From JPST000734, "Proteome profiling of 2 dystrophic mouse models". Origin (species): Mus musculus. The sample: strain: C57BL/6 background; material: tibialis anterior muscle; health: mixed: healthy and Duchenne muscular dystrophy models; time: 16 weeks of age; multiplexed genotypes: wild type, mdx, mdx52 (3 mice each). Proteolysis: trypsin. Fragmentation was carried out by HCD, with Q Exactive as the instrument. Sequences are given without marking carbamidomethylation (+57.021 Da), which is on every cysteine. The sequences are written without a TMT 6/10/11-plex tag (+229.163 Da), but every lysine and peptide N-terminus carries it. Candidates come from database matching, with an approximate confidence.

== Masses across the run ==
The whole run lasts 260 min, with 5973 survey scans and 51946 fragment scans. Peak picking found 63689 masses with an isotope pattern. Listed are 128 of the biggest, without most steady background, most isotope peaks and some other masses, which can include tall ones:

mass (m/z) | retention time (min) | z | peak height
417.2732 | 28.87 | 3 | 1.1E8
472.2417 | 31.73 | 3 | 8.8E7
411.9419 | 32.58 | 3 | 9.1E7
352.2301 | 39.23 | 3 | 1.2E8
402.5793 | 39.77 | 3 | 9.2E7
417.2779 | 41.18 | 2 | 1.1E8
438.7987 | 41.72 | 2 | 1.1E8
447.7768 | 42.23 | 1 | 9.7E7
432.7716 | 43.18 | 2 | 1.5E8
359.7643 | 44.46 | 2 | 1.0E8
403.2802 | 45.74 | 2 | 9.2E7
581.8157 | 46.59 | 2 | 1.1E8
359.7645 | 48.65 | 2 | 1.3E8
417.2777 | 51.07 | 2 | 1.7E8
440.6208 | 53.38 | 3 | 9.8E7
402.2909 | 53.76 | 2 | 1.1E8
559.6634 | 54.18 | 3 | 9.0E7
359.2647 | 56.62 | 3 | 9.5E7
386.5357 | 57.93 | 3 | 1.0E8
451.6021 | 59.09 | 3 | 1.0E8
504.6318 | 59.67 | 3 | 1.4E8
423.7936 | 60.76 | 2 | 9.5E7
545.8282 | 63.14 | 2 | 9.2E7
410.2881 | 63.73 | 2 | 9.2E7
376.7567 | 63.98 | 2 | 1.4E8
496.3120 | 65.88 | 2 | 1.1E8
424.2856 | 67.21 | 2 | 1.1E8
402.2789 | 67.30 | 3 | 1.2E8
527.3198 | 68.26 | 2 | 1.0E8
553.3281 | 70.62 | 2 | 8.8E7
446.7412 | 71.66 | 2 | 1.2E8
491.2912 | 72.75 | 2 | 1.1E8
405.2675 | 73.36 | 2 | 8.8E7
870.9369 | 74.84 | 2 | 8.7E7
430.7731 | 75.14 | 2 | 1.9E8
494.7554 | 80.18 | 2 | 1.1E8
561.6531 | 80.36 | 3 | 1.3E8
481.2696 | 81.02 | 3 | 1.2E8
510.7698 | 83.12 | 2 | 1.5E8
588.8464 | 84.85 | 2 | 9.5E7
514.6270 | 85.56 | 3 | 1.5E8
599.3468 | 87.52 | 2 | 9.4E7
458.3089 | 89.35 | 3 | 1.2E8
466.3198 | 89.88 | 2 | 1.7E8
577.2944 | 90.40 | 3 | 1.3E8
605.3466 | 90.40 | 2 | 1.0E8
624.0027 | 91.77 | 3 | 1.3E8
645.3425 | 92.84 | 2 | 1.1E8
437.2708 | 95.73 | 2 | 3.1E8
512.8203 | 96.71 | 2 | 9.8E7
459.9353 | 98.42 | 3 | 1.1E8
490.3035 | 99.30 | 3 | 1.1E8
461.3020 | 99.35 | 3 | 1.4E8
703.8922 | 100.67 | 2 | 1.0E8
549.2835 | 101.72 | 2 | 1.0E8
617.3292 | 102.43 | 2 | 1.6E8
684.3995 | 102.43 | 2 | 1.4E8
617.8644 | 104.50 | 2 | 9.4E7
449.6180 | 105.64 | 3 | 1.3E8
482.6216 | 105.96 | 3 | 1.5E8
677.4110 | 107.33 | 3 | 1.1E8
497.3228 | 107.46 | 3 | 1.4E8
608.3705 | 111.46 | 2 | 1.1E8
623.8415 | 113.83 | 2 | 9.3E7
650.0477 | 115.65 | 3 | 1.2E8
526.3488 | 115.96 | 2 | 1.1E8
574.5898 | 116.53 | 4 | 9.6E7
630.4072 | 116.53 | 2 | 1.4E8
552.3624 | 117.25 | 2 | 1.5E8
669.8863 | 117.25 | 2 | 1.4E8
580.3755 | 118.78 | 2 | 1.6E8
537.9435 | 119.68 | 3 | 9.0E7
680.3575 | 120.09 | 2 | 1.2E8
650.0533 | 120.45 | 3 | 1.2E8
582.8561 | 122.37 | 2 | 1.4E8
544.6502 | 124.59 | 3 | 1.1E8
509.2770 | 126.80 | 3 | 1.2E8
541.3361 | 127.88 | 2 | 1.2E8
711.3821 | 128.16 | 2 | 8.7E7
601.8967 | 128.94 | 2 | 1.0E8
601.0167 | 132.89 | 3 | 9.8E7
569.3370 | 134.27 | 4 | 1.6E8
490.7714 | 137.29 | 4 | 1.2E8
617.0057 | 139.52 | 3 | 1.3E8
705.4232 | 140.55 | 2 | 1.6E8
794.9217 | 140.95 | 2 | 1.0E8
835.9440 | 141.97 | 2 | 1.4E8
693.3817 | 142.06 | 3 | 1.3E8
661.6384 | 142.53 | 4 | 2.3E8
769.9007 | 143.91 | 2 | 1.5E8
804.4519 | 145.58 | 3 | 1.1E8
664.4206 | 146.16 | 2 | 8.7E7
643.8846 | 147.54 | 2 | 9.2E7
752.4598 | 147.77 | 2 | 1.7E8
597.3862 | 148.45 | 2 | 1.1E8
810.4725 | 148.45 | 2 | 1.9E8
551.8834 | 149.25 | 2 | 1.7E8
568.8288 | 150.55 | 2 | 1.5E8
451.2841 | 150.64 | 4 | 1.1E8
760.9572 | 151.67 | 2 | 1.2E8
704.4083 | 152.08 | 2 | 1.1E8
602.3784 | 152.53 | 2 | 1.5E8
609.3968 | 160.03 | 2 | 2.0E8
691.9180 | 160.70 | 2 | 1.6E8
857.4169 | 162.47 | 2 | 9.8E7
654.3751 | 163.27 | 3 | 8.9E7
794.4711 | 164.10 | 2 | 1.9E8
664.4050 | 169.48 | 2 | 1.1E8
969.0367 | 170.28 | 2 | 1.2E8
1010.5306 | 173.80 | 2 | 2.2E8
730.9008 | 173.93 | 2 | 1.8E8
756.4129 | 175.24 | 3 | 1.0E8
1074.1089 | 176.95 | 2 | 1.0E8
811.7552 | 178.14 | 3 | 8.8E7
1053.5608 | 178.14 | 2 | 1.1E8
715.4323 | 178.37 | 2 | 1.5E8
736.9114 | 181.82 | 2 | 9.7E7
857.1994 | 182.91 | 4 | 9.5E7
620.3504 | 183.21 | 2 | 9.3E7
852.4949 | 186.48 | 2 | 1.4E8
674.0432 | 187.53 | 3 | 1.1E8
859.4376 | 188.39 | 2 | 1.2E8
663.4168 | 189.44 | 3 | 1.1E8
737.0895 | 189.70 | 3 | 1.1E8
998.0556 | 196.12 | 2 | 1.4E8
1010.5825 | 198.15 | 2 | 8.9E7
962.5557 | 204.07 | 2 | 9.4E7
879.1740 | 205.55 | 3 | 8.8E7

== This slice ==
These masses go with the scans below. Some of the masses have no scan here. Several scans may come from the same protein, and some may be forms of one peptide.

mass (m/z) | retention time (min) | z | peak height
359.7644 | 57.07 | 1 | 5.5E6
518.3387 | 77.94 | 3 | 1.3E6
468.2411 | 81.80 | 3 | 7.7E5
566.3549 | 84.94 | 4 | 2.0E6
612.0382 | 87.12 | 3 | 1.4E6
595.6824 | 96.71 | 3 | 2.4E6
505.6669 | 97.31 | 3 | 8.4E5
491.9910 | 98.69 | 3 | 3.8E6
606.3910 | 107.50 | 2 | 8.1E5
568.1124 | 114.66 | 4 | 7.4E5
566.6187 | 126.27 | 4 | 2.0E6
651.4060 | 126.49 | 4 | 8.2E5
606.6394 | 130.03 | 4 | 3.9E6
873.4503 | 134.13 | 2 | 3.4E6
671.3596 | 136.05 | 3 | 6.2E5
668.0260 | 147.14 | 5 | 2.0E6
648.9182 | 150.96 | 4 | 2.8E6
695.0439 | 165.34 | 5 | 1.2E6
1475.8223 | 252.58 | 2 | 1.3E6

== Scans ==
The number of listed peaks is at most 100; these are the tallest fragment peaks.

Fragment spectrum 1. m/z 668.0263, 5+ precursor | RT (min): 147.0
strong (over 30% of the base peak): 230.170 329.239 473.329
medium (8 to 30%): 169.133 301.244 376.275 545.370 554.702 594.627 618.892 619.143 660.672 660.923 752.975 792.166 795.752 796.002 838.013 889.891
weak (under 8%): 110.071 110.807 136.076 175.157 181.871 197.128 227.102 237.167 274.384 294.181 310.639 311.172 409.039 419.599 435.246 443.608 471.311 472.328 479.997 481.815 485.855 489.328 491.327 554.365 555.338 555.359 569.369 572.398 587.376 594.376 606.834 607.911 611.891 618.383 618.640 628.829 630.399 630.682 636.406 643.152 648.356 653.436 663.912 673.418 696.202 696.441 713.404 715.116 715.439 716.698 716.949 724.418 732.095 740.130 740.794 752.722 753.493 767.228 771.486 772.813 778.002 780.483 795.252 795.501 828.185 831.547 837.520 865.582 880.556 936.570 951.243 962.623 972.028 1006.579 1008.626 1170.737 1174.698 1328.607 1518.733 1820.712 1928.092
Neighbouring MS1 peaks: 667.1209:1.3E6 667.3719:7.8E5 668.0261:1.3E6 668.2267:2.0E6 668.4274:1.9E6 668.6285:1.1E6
Best hit: VPEVPKKPVPEEKPPVPVPK
How sure: near certain, 99%
Fragment matches:
y2 473.329
whole tag 230.170
b1 329.239
b9^3+ 554.702
y11^2+ 838.013
a1 301.244
b16^3+ 889.891
y1 376.275
b13^3+ 792.166
internal PEEK 713.404
y7 962.623
b7^3+ 489.328
y7^2+ 481.815
b9^2+ 831.547
y10-18^2+ 780.483
y3 572.398
b3 555.338
internal PVP 294.181
y2^2+ 237.167

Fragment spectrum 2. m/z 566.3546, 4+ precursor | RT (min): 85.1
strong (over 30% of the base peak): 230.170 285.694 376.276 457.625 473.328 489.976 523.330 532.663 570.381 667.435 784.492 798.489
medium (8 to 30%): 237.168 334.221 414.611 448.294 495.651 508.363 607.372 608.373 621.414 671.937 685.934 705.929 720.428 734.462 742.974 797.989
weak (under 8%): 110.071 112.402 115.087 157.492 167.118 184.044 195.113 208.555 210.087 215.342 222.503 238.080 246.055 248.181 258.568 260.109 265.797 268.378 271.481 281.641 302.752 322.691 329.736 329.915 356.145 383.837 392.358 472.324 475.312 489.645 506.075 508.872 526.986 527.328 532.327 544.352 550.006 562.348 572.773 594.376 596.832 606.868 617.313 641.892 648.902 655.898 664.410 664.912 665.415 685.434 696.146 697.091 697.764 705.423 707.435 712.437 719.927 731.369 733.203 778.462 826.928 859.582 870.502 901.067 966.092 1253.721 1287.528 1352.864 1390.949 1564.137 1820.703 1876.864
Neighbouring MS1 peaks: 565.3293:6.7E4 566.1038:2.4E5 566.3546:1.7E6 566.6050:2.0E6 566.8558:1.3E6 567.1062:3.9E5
Best hit: AKKPEEPQPPPK
How sure: near certain, 99%
Fragment matches:
y2 473.328
y3 570.381
y1 376.276
y4 667.435
y3^2+ 285.694
b8^3+ 532.663
b6^3+ 457.625
b7^3+ 489.976
b8^2+ 798.489
whole tag 230.170
b6^2+ 685.934
y4^2+ 334.221
b5^2+ 621.414
b7^2+ 734.462
b5^3+ 414.611
y2^2+ 237.168
b3^2+ 508.363
internal PP 195.113
y5-17 778.462
internal PP-28 167.118
b3^2+ iso1 508.872
internal PEE 356.145
b2^2+ 329.736

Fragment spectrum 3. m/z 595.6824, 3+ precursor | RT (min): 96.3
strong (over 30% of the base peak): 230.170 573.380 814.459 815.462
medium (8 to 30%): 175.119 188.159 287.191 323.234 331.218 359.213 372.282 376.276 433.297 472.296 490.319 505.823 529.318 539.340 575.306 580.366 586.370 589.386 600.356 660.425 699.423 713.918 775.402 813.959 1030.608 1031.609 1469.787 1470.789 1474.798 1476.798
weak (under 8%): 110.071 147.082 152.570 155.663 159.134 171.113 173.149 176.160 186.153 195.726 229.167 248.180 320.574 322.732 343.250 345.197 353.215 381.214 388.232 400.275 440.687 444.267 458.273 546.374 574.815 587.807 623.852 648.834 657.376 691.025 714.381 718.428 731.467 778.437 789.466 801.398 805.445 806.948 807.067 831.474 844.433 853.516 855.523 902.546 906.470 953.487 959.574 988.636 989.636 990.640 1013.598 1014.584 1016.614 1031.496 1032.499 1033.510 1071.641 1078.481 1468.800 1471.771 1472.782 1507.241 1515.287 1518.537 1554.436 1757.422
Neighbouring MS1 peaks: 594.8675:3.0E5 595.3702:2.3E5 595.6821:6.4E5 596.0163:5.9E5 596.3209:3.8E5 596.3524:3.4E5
Best hit: ELTSDNKYK
How sure: near certain, 99%
Fragment matches:
whole tag 230.170
b1 359.213
y4^2+ 505.823
b5 775.402
y1 376.276
y2 539.340
b2 472.296
a1 331.218
y8^2+ 713.918
y7^2+ 657.376
b7^2+ 623.852

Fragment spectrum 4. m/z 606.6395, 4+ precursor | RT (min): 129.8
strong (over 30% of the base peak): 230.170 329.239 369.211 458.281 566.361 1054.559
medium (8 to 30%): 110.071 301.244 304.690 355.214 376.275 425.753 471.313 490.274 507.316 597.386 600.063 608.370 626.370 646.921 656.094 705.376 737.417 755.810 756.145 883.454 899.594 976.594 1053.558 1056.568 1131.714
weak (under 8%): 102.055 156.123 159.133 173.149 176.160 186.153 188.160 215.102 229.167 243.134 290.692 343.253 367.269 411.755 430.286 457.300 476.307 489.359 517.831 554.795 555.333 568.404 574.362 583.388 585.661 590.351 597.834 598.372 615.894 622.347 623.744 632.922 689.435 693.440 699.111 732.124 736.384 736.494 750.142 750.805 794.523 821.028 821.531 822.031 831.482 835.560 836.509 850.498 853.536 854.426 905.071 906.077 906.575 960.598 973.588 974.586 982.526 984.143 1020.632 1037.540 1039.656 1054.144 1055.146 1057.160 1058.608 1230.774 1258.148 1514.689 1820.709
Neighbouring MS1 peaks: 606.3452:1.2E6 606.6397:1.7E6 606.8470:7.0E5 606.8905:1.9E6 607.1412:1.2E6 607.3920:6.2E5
Best hit: VEPAPLKVPTAEKK
How sure: near certain, 99%
Fragment matches:
whole tag 230.170
internal VPTA 369.211
y6^2+ 566.361
b2 458.281
b1 329.239
b7^2+ 597.386
a1 301.244
y6 1131.714
b4 626.370
y1 376.275
y12^3+ 656.094
b8^2+ 646.921
y10^3+ 600.063
y10^2+ 899.594
y7^2+ 615.894
a2 430.286
b6 836.509
y13^3+ 699.111
y2^2+ 367.269
E immonium 102.055
a4 598.372
internal PAPLKV 835.560
b3 555.333
y5^2+ 517.831
y7 1230.774
y11^3+ 623.744
y8^2+ 794.523
internal PAPLK 736.494
internal PLK 568.404

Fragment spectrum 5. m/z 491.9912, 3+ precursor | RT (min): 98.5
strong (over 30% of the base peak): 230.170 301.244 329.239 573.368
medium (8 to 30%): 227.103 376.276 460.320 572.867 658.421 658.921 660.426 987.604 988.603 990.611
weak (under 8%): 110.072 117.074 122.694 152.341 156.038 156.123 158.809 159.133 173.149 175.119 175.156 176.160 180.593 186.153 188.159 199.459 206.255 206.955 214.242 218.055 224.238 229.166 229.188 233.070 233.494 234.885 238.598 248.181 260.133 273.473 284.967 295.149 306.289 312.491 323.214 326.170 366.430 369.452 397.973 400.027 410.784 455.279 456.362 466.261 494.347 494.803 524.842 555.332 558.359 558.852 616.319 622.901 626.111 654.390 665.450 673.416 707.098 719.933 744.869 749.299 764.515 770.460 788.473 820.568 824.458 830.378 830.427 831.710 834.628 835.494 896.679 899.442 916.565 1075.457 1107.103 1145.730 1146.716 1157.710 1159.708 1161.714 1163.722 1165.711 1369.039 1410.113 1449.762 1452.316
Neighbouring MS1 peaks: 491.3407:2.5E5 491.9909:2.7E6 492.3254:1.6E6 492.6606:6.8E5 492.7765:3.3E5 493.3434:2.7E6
Best hit: VPEVSKK
How sure: near certain, 98%
Fragment matches:
y6^2+ 573.368
whole tag 230.170
a1 301.244
b1 329.239
y1 376.276
y4^2+ 460.320
b3 555.332
y5^2+ 524.842
y6 1145.730
y3 820.568
internal PEVSK 770.460
y3^2+ 410.784
y6 iso1 1146.716
internal PEV 326.170
internal EVSK 673.416

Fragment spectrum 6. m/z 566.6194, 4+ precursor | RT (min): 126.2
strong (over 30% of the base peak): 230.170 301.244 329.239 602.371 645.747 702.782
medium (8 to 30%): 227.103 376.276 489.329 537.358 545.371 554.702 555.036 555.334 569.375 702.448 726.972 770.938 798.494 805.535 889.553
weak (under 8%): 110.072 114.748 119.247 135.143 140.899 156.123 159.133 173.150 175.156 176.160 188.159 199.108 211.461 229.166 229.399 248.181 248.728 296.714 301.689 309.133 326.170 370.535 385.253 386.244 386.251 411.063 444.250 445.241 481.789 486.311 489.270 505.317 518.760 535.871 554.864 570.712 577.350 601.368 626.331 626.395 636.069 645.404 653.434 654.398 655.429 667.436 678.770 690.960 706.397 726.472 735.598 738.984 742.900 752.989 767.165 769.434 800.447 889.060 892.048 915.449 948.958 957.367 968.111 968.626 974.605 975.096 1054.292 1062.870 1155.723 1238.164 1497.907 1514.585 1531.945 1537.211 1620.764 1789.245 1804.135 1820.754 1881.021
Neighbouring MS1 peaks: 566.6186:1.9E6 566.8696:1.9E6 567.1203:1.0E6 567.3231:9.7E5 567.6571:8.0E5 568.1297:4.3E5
Best hit: VPEVPKKPVPEK
How sure: near certain, 99%
Fragment matches:
whole tag 230.170
y3 602.371
b1 329.239
y11^3+ 645.747
a1 301.244
y5 798.494
y1 376.276
internal PE 227.103
y8^2+ 805.535
b9^3+ iso1 555.036
y8^3+ 537.358
b3 555.334
b7^3+ 489.329
b9^3+ 554.702
y6-18^2+ 569.375
internal PEV 326.170
b4 654.398
y11^2+ 968.111
b6^2+ 554.864
internal PE-28 199.108
y11^2+ iso1 968.626
y3^2+ 301.689
y2 505.317

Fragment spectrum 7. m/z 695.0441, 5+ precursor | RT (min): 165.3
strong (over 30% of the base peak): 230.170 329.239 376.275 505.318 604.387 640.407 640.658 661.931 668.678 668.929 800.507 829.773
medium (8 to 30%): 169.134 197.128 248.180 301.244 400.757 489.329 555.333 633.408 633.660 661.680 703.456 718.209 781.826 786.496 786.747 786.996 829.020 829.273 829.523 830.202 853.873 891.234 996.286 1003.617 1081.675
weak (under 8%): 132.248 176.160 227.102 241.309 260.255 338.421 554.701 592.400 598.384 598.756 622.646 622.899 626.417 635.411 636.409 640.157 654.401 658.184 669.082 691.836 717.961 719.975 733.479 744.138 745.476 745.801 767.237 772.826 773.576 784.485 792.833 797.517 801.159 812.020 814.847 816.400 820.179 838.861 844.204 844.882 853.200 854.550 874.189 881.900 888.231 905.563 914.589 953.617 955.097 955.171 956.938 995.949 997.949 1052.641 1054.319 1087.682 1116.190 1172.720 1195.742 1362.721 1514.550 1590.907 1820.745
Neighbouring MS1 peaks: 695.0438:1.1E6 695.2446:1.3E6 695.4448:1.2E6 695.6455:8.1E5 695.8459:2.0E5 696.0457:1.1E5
Best hit: VPEVPKKPVIEEKPAIPVVEK
How sure: near certain, 99%
Fragment matches:
y5 800.507
whole tag 230.170
y3 604.387
b1 329.239
y2 505.318
y1 376.275
a1 301.244
y5^2+ 400.757
y4 703.456
b16^3+ 891.234
b7^3+ 489.329
y14^2+ 1003.617
y8 1081.675
b3 555.333
b9^3+ 554.701
b4 654.401
y10^2+ 784.485
y12^2+ 905.563
y9^2+ 719.975
b7^2+ 733.479
b13^3+ 797.517
b11^3+ 635.411
b10^3+ 592.400
y13^2+ 955.097

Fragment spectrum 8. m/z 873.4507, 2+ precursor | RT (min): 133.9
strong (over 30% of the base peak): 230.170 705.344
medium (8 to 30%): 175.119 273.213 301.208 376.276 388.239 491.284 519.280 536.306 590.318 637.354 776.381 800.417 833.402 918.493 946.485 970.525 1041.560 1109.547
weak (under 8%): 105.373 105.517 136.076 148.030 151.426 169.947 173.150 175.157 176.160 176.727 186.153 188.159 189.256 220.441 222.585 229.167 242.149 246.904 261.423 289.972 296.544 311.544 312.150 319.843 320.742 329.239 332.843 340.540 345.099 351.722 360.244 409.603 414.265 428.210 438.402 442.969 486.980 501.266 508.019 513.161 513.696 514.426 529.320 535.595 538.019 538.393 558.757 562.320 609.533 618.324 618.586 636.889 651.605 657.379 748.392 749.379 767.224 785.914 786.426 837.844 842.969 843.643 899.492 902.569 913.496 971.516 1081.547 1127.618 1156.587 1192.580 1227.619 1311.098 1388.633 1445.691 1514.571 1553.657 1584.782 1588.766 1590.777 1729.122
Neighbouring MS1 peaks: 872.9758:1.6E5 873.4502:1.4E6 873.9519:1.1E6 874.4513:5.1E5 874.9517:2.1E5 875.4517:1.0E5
Best hit: ASMADAGLYTCK
How sure: near certain, 99%
Fragment matches:
whole tag 230.170
b5 705.344
b7 833.402
b2 388.239
y3 637.354
b1 301.208
y7 1041.560
y4 800.417
y2 536.306
b8 946.485
y1 376.276
b3 519.280
a1 273.213
b6 776.381
a8 918.493
b9 1109.547
a3 491.284
b4 590.318
y6 970.525
y9 1227.619
y11 1445.691
a2 360.244
y8 1156.587
y5 913.496
Y immonium 136.076
a4 562.320
y6 iso1 971.516
a9 1081.547
b3-18 501.266
a6 748.392
b10-18 1192.580
internal AGL 242.149

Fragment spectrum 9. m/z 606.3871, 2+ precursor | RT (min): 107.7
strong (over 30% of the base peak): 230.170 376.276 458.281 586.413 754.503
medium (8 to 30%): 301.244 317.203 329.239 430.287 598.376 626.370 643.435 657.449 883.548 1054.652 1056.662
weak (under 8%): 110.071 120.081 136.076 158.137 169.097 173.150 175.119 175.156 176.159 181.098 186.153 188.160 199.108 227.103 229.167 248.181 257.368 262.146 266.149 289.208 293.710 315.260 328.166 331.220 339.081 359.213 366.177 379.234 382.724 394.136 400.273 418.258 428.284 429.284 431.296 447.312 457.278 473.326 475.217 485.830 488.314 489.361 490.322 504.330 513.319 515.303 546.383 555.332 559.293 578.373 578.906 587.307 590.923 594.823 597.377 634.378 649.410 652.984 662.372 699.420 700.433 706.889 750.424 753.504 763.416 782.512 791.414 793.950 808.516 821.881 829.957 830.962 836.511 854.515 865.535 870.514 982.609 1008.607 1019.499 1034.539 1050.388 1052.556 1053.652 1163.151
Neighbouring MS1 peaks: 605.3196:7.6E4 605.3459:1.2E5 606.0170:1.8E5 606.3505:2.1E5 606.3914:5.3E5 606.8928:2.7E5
Compared with scan 4, the neutral mass is about 1211.77 Da lighter. The peaks in common include scan 4's b1, b2, b3, b4, b6 and y1.
Best hit: VEPAPLK
How sure: very likely, 90%
Fragment matches:
whole tag 230.170
y3 586.413
b2 458.281
y5 754.503
y1 376.276
b1 329.239
a1 301.244
a2 430.287
b4 626.370
a4 598.376
y6 883.548
y4 657.449
y6-18 865.535
b3 555.332
y2 489.361
internal EP-28 199.108
internal EP 227.103
a2 iso1 431.296
a6 808.516
b6 836.511
internal PA 169.097
internal PAPL 379.234
internal PAP 266.149

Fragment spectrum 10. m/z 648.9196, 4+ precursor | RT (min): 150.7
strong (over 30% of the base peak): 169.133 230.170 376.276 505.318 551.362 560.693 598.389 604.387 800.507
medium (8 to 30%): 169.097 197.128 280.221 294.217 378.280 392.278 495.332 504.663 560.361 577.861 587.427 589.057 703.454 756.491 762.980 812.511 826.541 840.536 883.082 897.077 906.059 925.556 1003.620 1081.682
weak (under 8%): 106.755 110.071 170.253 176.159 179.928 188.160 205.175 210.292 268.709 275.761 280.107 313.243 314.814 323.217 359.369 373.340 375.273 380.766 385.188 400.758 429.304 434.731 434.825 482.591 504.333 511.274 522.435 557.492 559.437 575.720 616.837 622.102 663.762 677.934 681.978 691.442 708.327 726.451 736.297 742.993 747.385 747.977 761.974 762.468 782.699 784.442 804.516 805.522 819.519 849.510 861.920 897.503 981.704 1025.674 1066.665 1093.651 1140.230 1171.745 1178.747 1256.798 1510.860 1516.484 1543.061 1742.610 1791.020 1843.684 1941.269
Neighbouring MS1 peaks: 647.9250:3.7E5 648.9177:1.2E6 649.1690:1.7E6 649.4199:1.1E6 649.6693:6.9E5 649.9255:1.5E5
Against scan 7, the neutral mass is about 878.53 Da lighter. Shared peaks include that scan's y1, y2, y3, y4, y5, y5^2+, y8 and y14^2+. Shifted by that mass, divided by the ion's charge: scan 7's b7^2+ to 294.217 (b1^2+ here), b13^3+ to 504.663 (b7^3+ here), b16^3+ to 598.389 (b10^3+ here).
Best hit: KPVIEEKPAIPVVEK
How sure: near certain, 99%
Fragment matches:
y5 800.507
whole tag 230.170
b9^3+ 560.693
y3 604.387
y2 505.318
b10^3+ 598.389
internal PV-28 169.133
y1 376.276
b9^2+ 840.536
b1^2+ 294.217
b1 587.427
b7^3+ 504.663
y4 703.454
b7^2+ 756.491
internal PV 197.128
y8 1081.682
b10^2+ 897.077
y14^2+ 1003.620
b3^2+ 392.278
internal PVIEEK 925.556
b6^2+ 577.861
internal PA 169.097
y5^2+ 400.758
a1 559.437
b5 1025.674
b7-17^2+ 747.977
b12^3+ 663.762
b5-18^2+ 504.333

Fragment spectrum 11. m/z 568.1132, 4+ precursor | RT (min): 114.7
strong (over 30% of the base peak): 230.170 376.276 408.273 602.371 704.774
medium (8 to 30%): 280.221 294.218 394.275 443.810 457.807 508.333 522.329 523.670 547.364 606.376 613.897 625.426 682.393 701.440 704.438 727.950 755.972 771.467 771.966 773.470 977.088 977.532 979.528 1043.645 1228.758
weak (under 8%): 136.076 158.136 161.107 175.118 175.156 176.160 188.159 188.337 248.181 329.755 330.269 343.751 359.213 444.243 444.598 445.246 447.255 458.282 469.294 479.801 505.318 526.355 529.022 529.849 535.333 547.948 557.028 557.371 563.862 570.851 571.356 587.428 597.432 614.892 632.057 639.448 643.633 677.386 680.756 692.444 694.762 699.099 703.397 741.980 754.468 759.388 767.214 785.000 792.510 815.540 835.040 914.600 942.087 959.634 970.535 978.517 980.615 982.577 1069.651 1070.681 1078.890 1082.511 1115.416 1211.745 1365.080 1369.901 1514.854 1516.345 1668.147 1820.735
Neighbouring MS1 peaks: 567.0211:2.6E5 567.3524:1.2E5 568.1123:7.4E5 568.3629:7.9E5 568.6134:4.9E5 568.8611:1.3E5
Best hit: KVEVEPAKVPEK
How sure: near certain, 99%
Fragment matches:
y3 602.371
whole tag 230.170
y1 376.276
b3^2+ 408.273
y7^2+ 613.897
b5^2+ 522.329
b8^3+ 523.670
y4 701.440
b5 1043.645
b4^2+ 457.807
b1^2+ 294.218
b7^2+ 606.376
y9^2+ 727.950
internal PAKV 625.426
b8^2+ 785.000
internal PAK 526.355
y2 505.318
b1 587.428
b4 914.600
b6^2+ iso1 571.356
y5^2+ 529.849
b3 815.540
b6^2+ 570.851
b7 1211.745
b2^2+ 343.751
b11^3+ 632.057

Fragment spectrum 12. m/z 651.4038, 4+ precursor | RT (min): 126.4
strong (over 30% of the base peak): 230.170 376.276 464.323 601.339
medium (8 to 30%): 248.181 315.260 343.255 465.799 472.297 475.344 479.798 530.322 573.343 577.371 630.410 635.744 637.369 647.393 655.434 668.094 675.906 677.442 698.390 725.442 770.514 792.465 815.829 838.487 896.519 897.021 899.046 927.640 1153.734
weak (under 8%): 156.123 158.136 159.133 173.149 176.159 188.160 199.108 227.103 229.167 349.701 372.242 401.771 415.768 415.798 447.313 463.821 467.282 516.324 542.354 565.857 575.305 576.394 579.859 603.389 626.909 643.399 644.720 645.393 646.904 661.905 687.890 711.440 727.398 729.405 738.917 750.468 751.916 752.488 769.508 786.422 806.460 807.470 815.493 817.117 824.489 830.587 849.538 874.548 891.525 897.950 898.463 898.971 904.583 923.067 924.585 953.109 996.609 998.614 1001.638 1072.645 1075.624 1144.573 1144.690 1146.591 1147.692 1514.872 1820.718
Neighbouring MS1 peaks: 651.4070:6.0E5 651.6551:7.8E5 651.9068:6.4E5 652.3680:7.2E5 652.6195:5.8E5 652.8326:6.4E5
Best hit: IEEPPPTKVPEPPKK
How sure: near certain, 99%
Fragment matches:
whole tag 230.170
y4^2+ 464.323
b3 601.339
y1 376.276
y4 927.640
b2 472.297
y6^2+ 577.371
y6 1153.734
b8^2+ 675.906
b1 343.255
b9^2+ 725.442
y12^3+ 668.094
a3 573.343
b11^2+ 838.487
a1 315.260
y11^3+ 635.744
b4 698.390
internal PTKV 655.434
y11^2+ 953.109
y3 830.587
y3^2+ 415.798
y10^2+ 904.583
internal PPPTKV 849.538
y10^3+ 603.389
y12^2+ 1001.638
y7^2+ 626.909
internal PPTKV 752.488
internal PPPTK 750.468
parent-18^4+ 646.904

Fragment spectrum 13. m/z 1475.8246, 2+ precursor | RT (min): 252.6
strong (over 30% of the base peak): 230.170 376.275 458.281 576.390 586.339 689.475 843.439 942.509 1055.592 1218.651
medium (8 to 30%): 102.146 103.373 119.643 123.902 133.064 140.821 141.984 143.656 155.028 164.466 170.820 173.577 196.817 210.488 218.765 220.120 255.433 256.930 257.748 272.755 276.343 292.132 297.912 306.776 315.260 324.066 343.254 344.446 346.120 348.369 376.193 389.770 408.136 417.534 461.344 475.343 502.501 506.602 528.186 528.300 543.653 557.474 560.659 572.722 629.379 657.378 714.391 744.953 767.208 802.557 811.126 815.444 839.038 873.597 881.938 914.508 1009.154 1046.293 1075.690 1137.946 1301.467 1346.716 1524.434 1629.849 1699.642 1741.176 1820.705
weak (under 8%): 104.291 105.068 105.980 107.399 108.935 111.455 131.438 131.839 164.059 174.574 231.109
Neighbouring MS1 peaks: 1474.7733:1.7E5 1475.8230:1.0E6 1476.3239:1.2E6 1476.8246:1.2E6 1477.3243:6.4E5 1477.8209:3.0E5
Best hit: LDQAGEVLYQACNAITTAILTVK
How sure: near certain, 99%
Fragment matches:
b6 843.439
whole tag 230.170
b7 942.509
b2 458.281
b8 1055.592
y1 376.275
b3 586.339
b9 1218.651
y3 576.390
y4 689.475
a6 815.444
b10 1346.716
y2 475.343
b4 657.378
a7 914.508
y8 1075.690
y5 802.557
a1 315.260
y6 873.597
internal ACN 346.120
b1 343.254
a4 629.379
internal YQ 292.132
b5 714.391

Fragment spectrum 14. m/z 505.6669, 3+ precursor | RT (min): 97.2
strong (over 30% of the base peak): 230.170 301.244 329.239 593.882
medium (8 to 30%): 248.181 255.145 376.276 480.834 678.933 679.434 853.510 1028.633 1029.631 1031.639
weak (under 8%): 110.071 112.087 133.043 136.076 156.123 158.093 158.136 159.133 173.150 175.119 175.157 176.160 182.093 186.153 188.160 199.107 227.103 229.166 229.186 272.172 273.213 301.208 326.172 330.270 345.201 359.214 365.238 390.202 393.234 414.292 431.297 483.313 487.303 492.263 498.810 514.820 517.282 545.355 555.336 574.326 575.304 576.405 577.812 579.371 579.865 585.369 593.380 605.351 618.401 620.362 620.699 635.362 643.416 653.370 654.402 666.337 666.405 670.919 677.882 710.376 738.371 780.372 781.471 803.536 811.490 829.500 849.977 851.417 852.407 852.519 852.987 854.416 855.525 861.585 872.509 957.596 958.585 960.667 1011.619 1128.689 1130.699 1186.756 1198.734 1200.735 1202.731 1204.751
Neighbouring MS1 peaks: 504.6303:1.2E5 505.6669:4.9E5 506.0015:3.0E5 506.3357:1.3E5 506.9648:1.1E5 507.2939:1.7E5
Best hit: VPEVQKK
How sure: likely, 70%
Fragment matches:
whole tag 230.170
y6^2+ 593.882
b1 329.239
a1 301.244
y1 376.276
y4^2+ 480.834
y5^2+ 545.355
b3 555.336
y3 861.585
y3^2+ 431.297
internal PEV 326.172
internal PEVQK 811.490
y4 960.667
y6-17^2+ 585.369
y6 1186.756
b4 654.402

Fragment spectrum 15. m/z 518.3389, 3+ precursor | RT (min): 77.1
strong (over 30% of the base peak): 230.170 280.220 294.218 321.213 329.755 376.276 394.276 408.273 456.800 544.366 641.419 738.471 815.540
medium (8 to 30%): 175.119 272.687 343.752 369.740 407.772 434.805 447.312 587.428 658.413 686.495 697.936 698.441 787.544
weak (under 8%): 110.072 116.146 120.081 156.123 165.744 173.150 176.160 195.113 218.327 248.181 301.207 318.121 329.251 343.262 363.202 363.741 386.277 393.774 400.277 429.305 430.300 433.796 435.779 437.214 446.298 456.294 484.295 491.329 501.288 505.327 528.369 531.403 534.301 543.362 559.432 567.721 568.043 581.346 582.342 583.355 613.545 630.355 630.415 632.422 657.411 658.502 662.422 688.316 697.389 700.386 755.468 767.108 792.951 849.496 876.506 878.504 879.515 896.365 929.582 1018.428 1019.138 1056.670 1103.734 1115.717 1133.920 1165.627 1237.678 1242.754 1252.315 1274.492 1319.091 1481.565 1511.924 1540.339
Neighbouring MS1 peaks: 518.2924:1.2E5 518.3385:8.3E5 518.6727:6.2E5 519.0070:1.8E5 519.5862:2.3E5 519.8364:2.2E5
Best hit: KVEPPPAK
How sure: near certain, 99%
Fragment matches:
b3^2+ 408.273
y3 544.366
y4 641.419
b4^2+ 456.800
whole tag 230.170
y5 738.471
y4^2+ 321.213
b1^2+ 294.218
b3 815.540
y1 376.276
b1 587.428
b2^2+ 343.752
y2 447.312
a3 787.544
y3^2+ 272.687
y5^2+ 369.740
b2 686.495
internal PP 195.113
b5^2+ 505.327
y6-18 849.496
y2-18 429.305
a1 559.432
a2 658.502
internal PPPA 363.202

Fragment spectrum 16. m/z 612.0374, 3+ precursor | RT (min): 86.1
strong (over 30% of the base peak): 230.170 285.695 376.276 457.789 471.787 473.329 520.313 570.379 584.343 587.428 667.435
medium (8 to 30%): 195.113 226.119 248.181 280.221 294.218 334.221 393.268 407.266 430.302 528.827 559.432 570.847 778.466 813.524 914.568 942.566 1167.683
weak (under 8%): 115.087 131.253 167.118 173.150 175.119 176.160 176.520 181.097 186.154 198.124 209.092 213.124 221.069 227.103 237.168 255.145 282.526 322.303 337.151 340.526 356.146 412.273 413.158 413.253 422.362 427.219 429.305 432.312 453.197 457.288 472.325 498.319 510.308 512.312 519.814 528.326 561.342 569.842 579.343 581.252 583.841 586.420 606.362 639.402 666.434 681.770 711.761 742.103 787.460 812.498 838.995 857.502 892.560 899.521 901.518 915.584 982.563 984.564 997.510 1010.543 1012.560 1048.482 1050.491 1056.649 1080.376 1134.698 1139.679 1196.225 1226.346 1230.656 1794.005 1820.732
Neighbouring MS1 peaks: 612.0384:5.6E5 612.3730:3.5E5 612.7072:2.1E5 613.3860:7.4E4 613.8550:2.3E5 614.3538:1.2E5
Compared with scan 2, the neutral mass is about 428.30 Da lighter. The peaks in common include that scan's y1, y2, y2^2+, y3, y3^2+, y4 and y4^2+. Moved by the same mass, divided by the ion's charge: that scan's b3^2+ to 294.218 (b1^2+ here), b5^2+ to 407.266 (b3^2+ here), b6^2+ to 471.787 (b4^2+ here), b7^2+ to 520.313 (b5^2+ here), b8^2+ to 584.343 (b6^2+ here).
Best hit: KPEEPQPPPK
How sure: near certain, 99%
Fragment matches:
y3 570.379
y2 473.329
y4 667.435
b6^2+ 584.343
b4^2+ 471.787
whole tag 230.170
y1 376.276
b1 587.428
y3^2+ 285.695
b5^2+ 520.313
b3^2+ 407.266
y4^2+ 334.221
b4 942.566
b6 1167.683
b1^2+ 294.218
internal PQ 226.119
b3 813.524
a1 559.432
y5-17 778.466
internal PP 195.113
a4 914.568
parent-17^3+ 606.362
a6 1139.679
internal PEE 356.146
y2^2+ 237.168
internal PQ-28 198.124
internal PP-28 167.118
internal PE 227.103
a4 iso1 915.584
internal PEEP 453.197
internal PEEPQ 581.252
internal PE-18 209.092
y9-17 1230.656

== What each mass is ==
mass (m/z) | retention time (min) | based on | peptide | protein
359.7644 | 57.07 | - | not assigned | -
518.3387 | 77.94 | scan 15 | KVEPPPAK | Ttn (or a close relative)
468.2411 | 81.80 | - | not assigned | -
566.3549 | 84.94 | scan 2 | AKKPEEPQPPPK | Ttn
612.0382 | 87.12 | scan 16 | KPEEPQPPPK | Ttn
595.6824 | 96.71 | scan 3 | ELTSDNKYK | Ttn
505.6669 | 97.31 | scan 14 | VPEVQKK (uncertain) | Ttn, if the peptide is right
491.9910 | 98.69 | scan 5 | VPEVSKK | Ttn
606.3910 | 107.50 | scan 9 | VEPAPLK | Ttn
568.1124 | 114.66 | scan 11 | KVEVEPAKVPEK | Ttn
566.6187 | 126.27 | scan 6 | VPEVPKKPVPEK | Ttn
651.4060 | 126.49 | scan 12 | IEEPPPTKVPEPPKK | Ttn
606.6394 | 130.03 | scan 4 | VEPAPLKVPTAEKK | Ttn
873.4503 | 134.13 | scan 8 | ASMADAGLYTCK | Ttn
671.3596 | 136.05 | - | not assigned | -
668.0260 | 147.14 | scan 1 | VPEVPKKPVPEEKPPVPVPK | Ttn
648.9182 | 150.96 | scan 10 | KPVIEEKPAIPVVEK | Ttn
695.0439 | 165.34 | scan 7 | VPEVPKKPVIEEKPAIPVVEK | Ttn
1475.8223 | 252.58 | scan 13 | LDQAGEVLYQACNAITTAILTVK | Ttn

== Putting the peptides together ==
- Scans 1, 2, 3, 4, 5, 6, 7, 8, 9, 10, 11, 12, 13, 15 and 16: 15 peptides of Titin (Ttn, A2ASS6). These scans cover residues 8513-8521, 9200-9211, 10092-10098, 10424-10435, 10447-10461, 10908-10947, 12435-12455, 12709-12722, 12763-12774 and 13249-13271 of its 35213 residues. 1 of the peptides could also come from a close relative. Scan 14 may belong here too.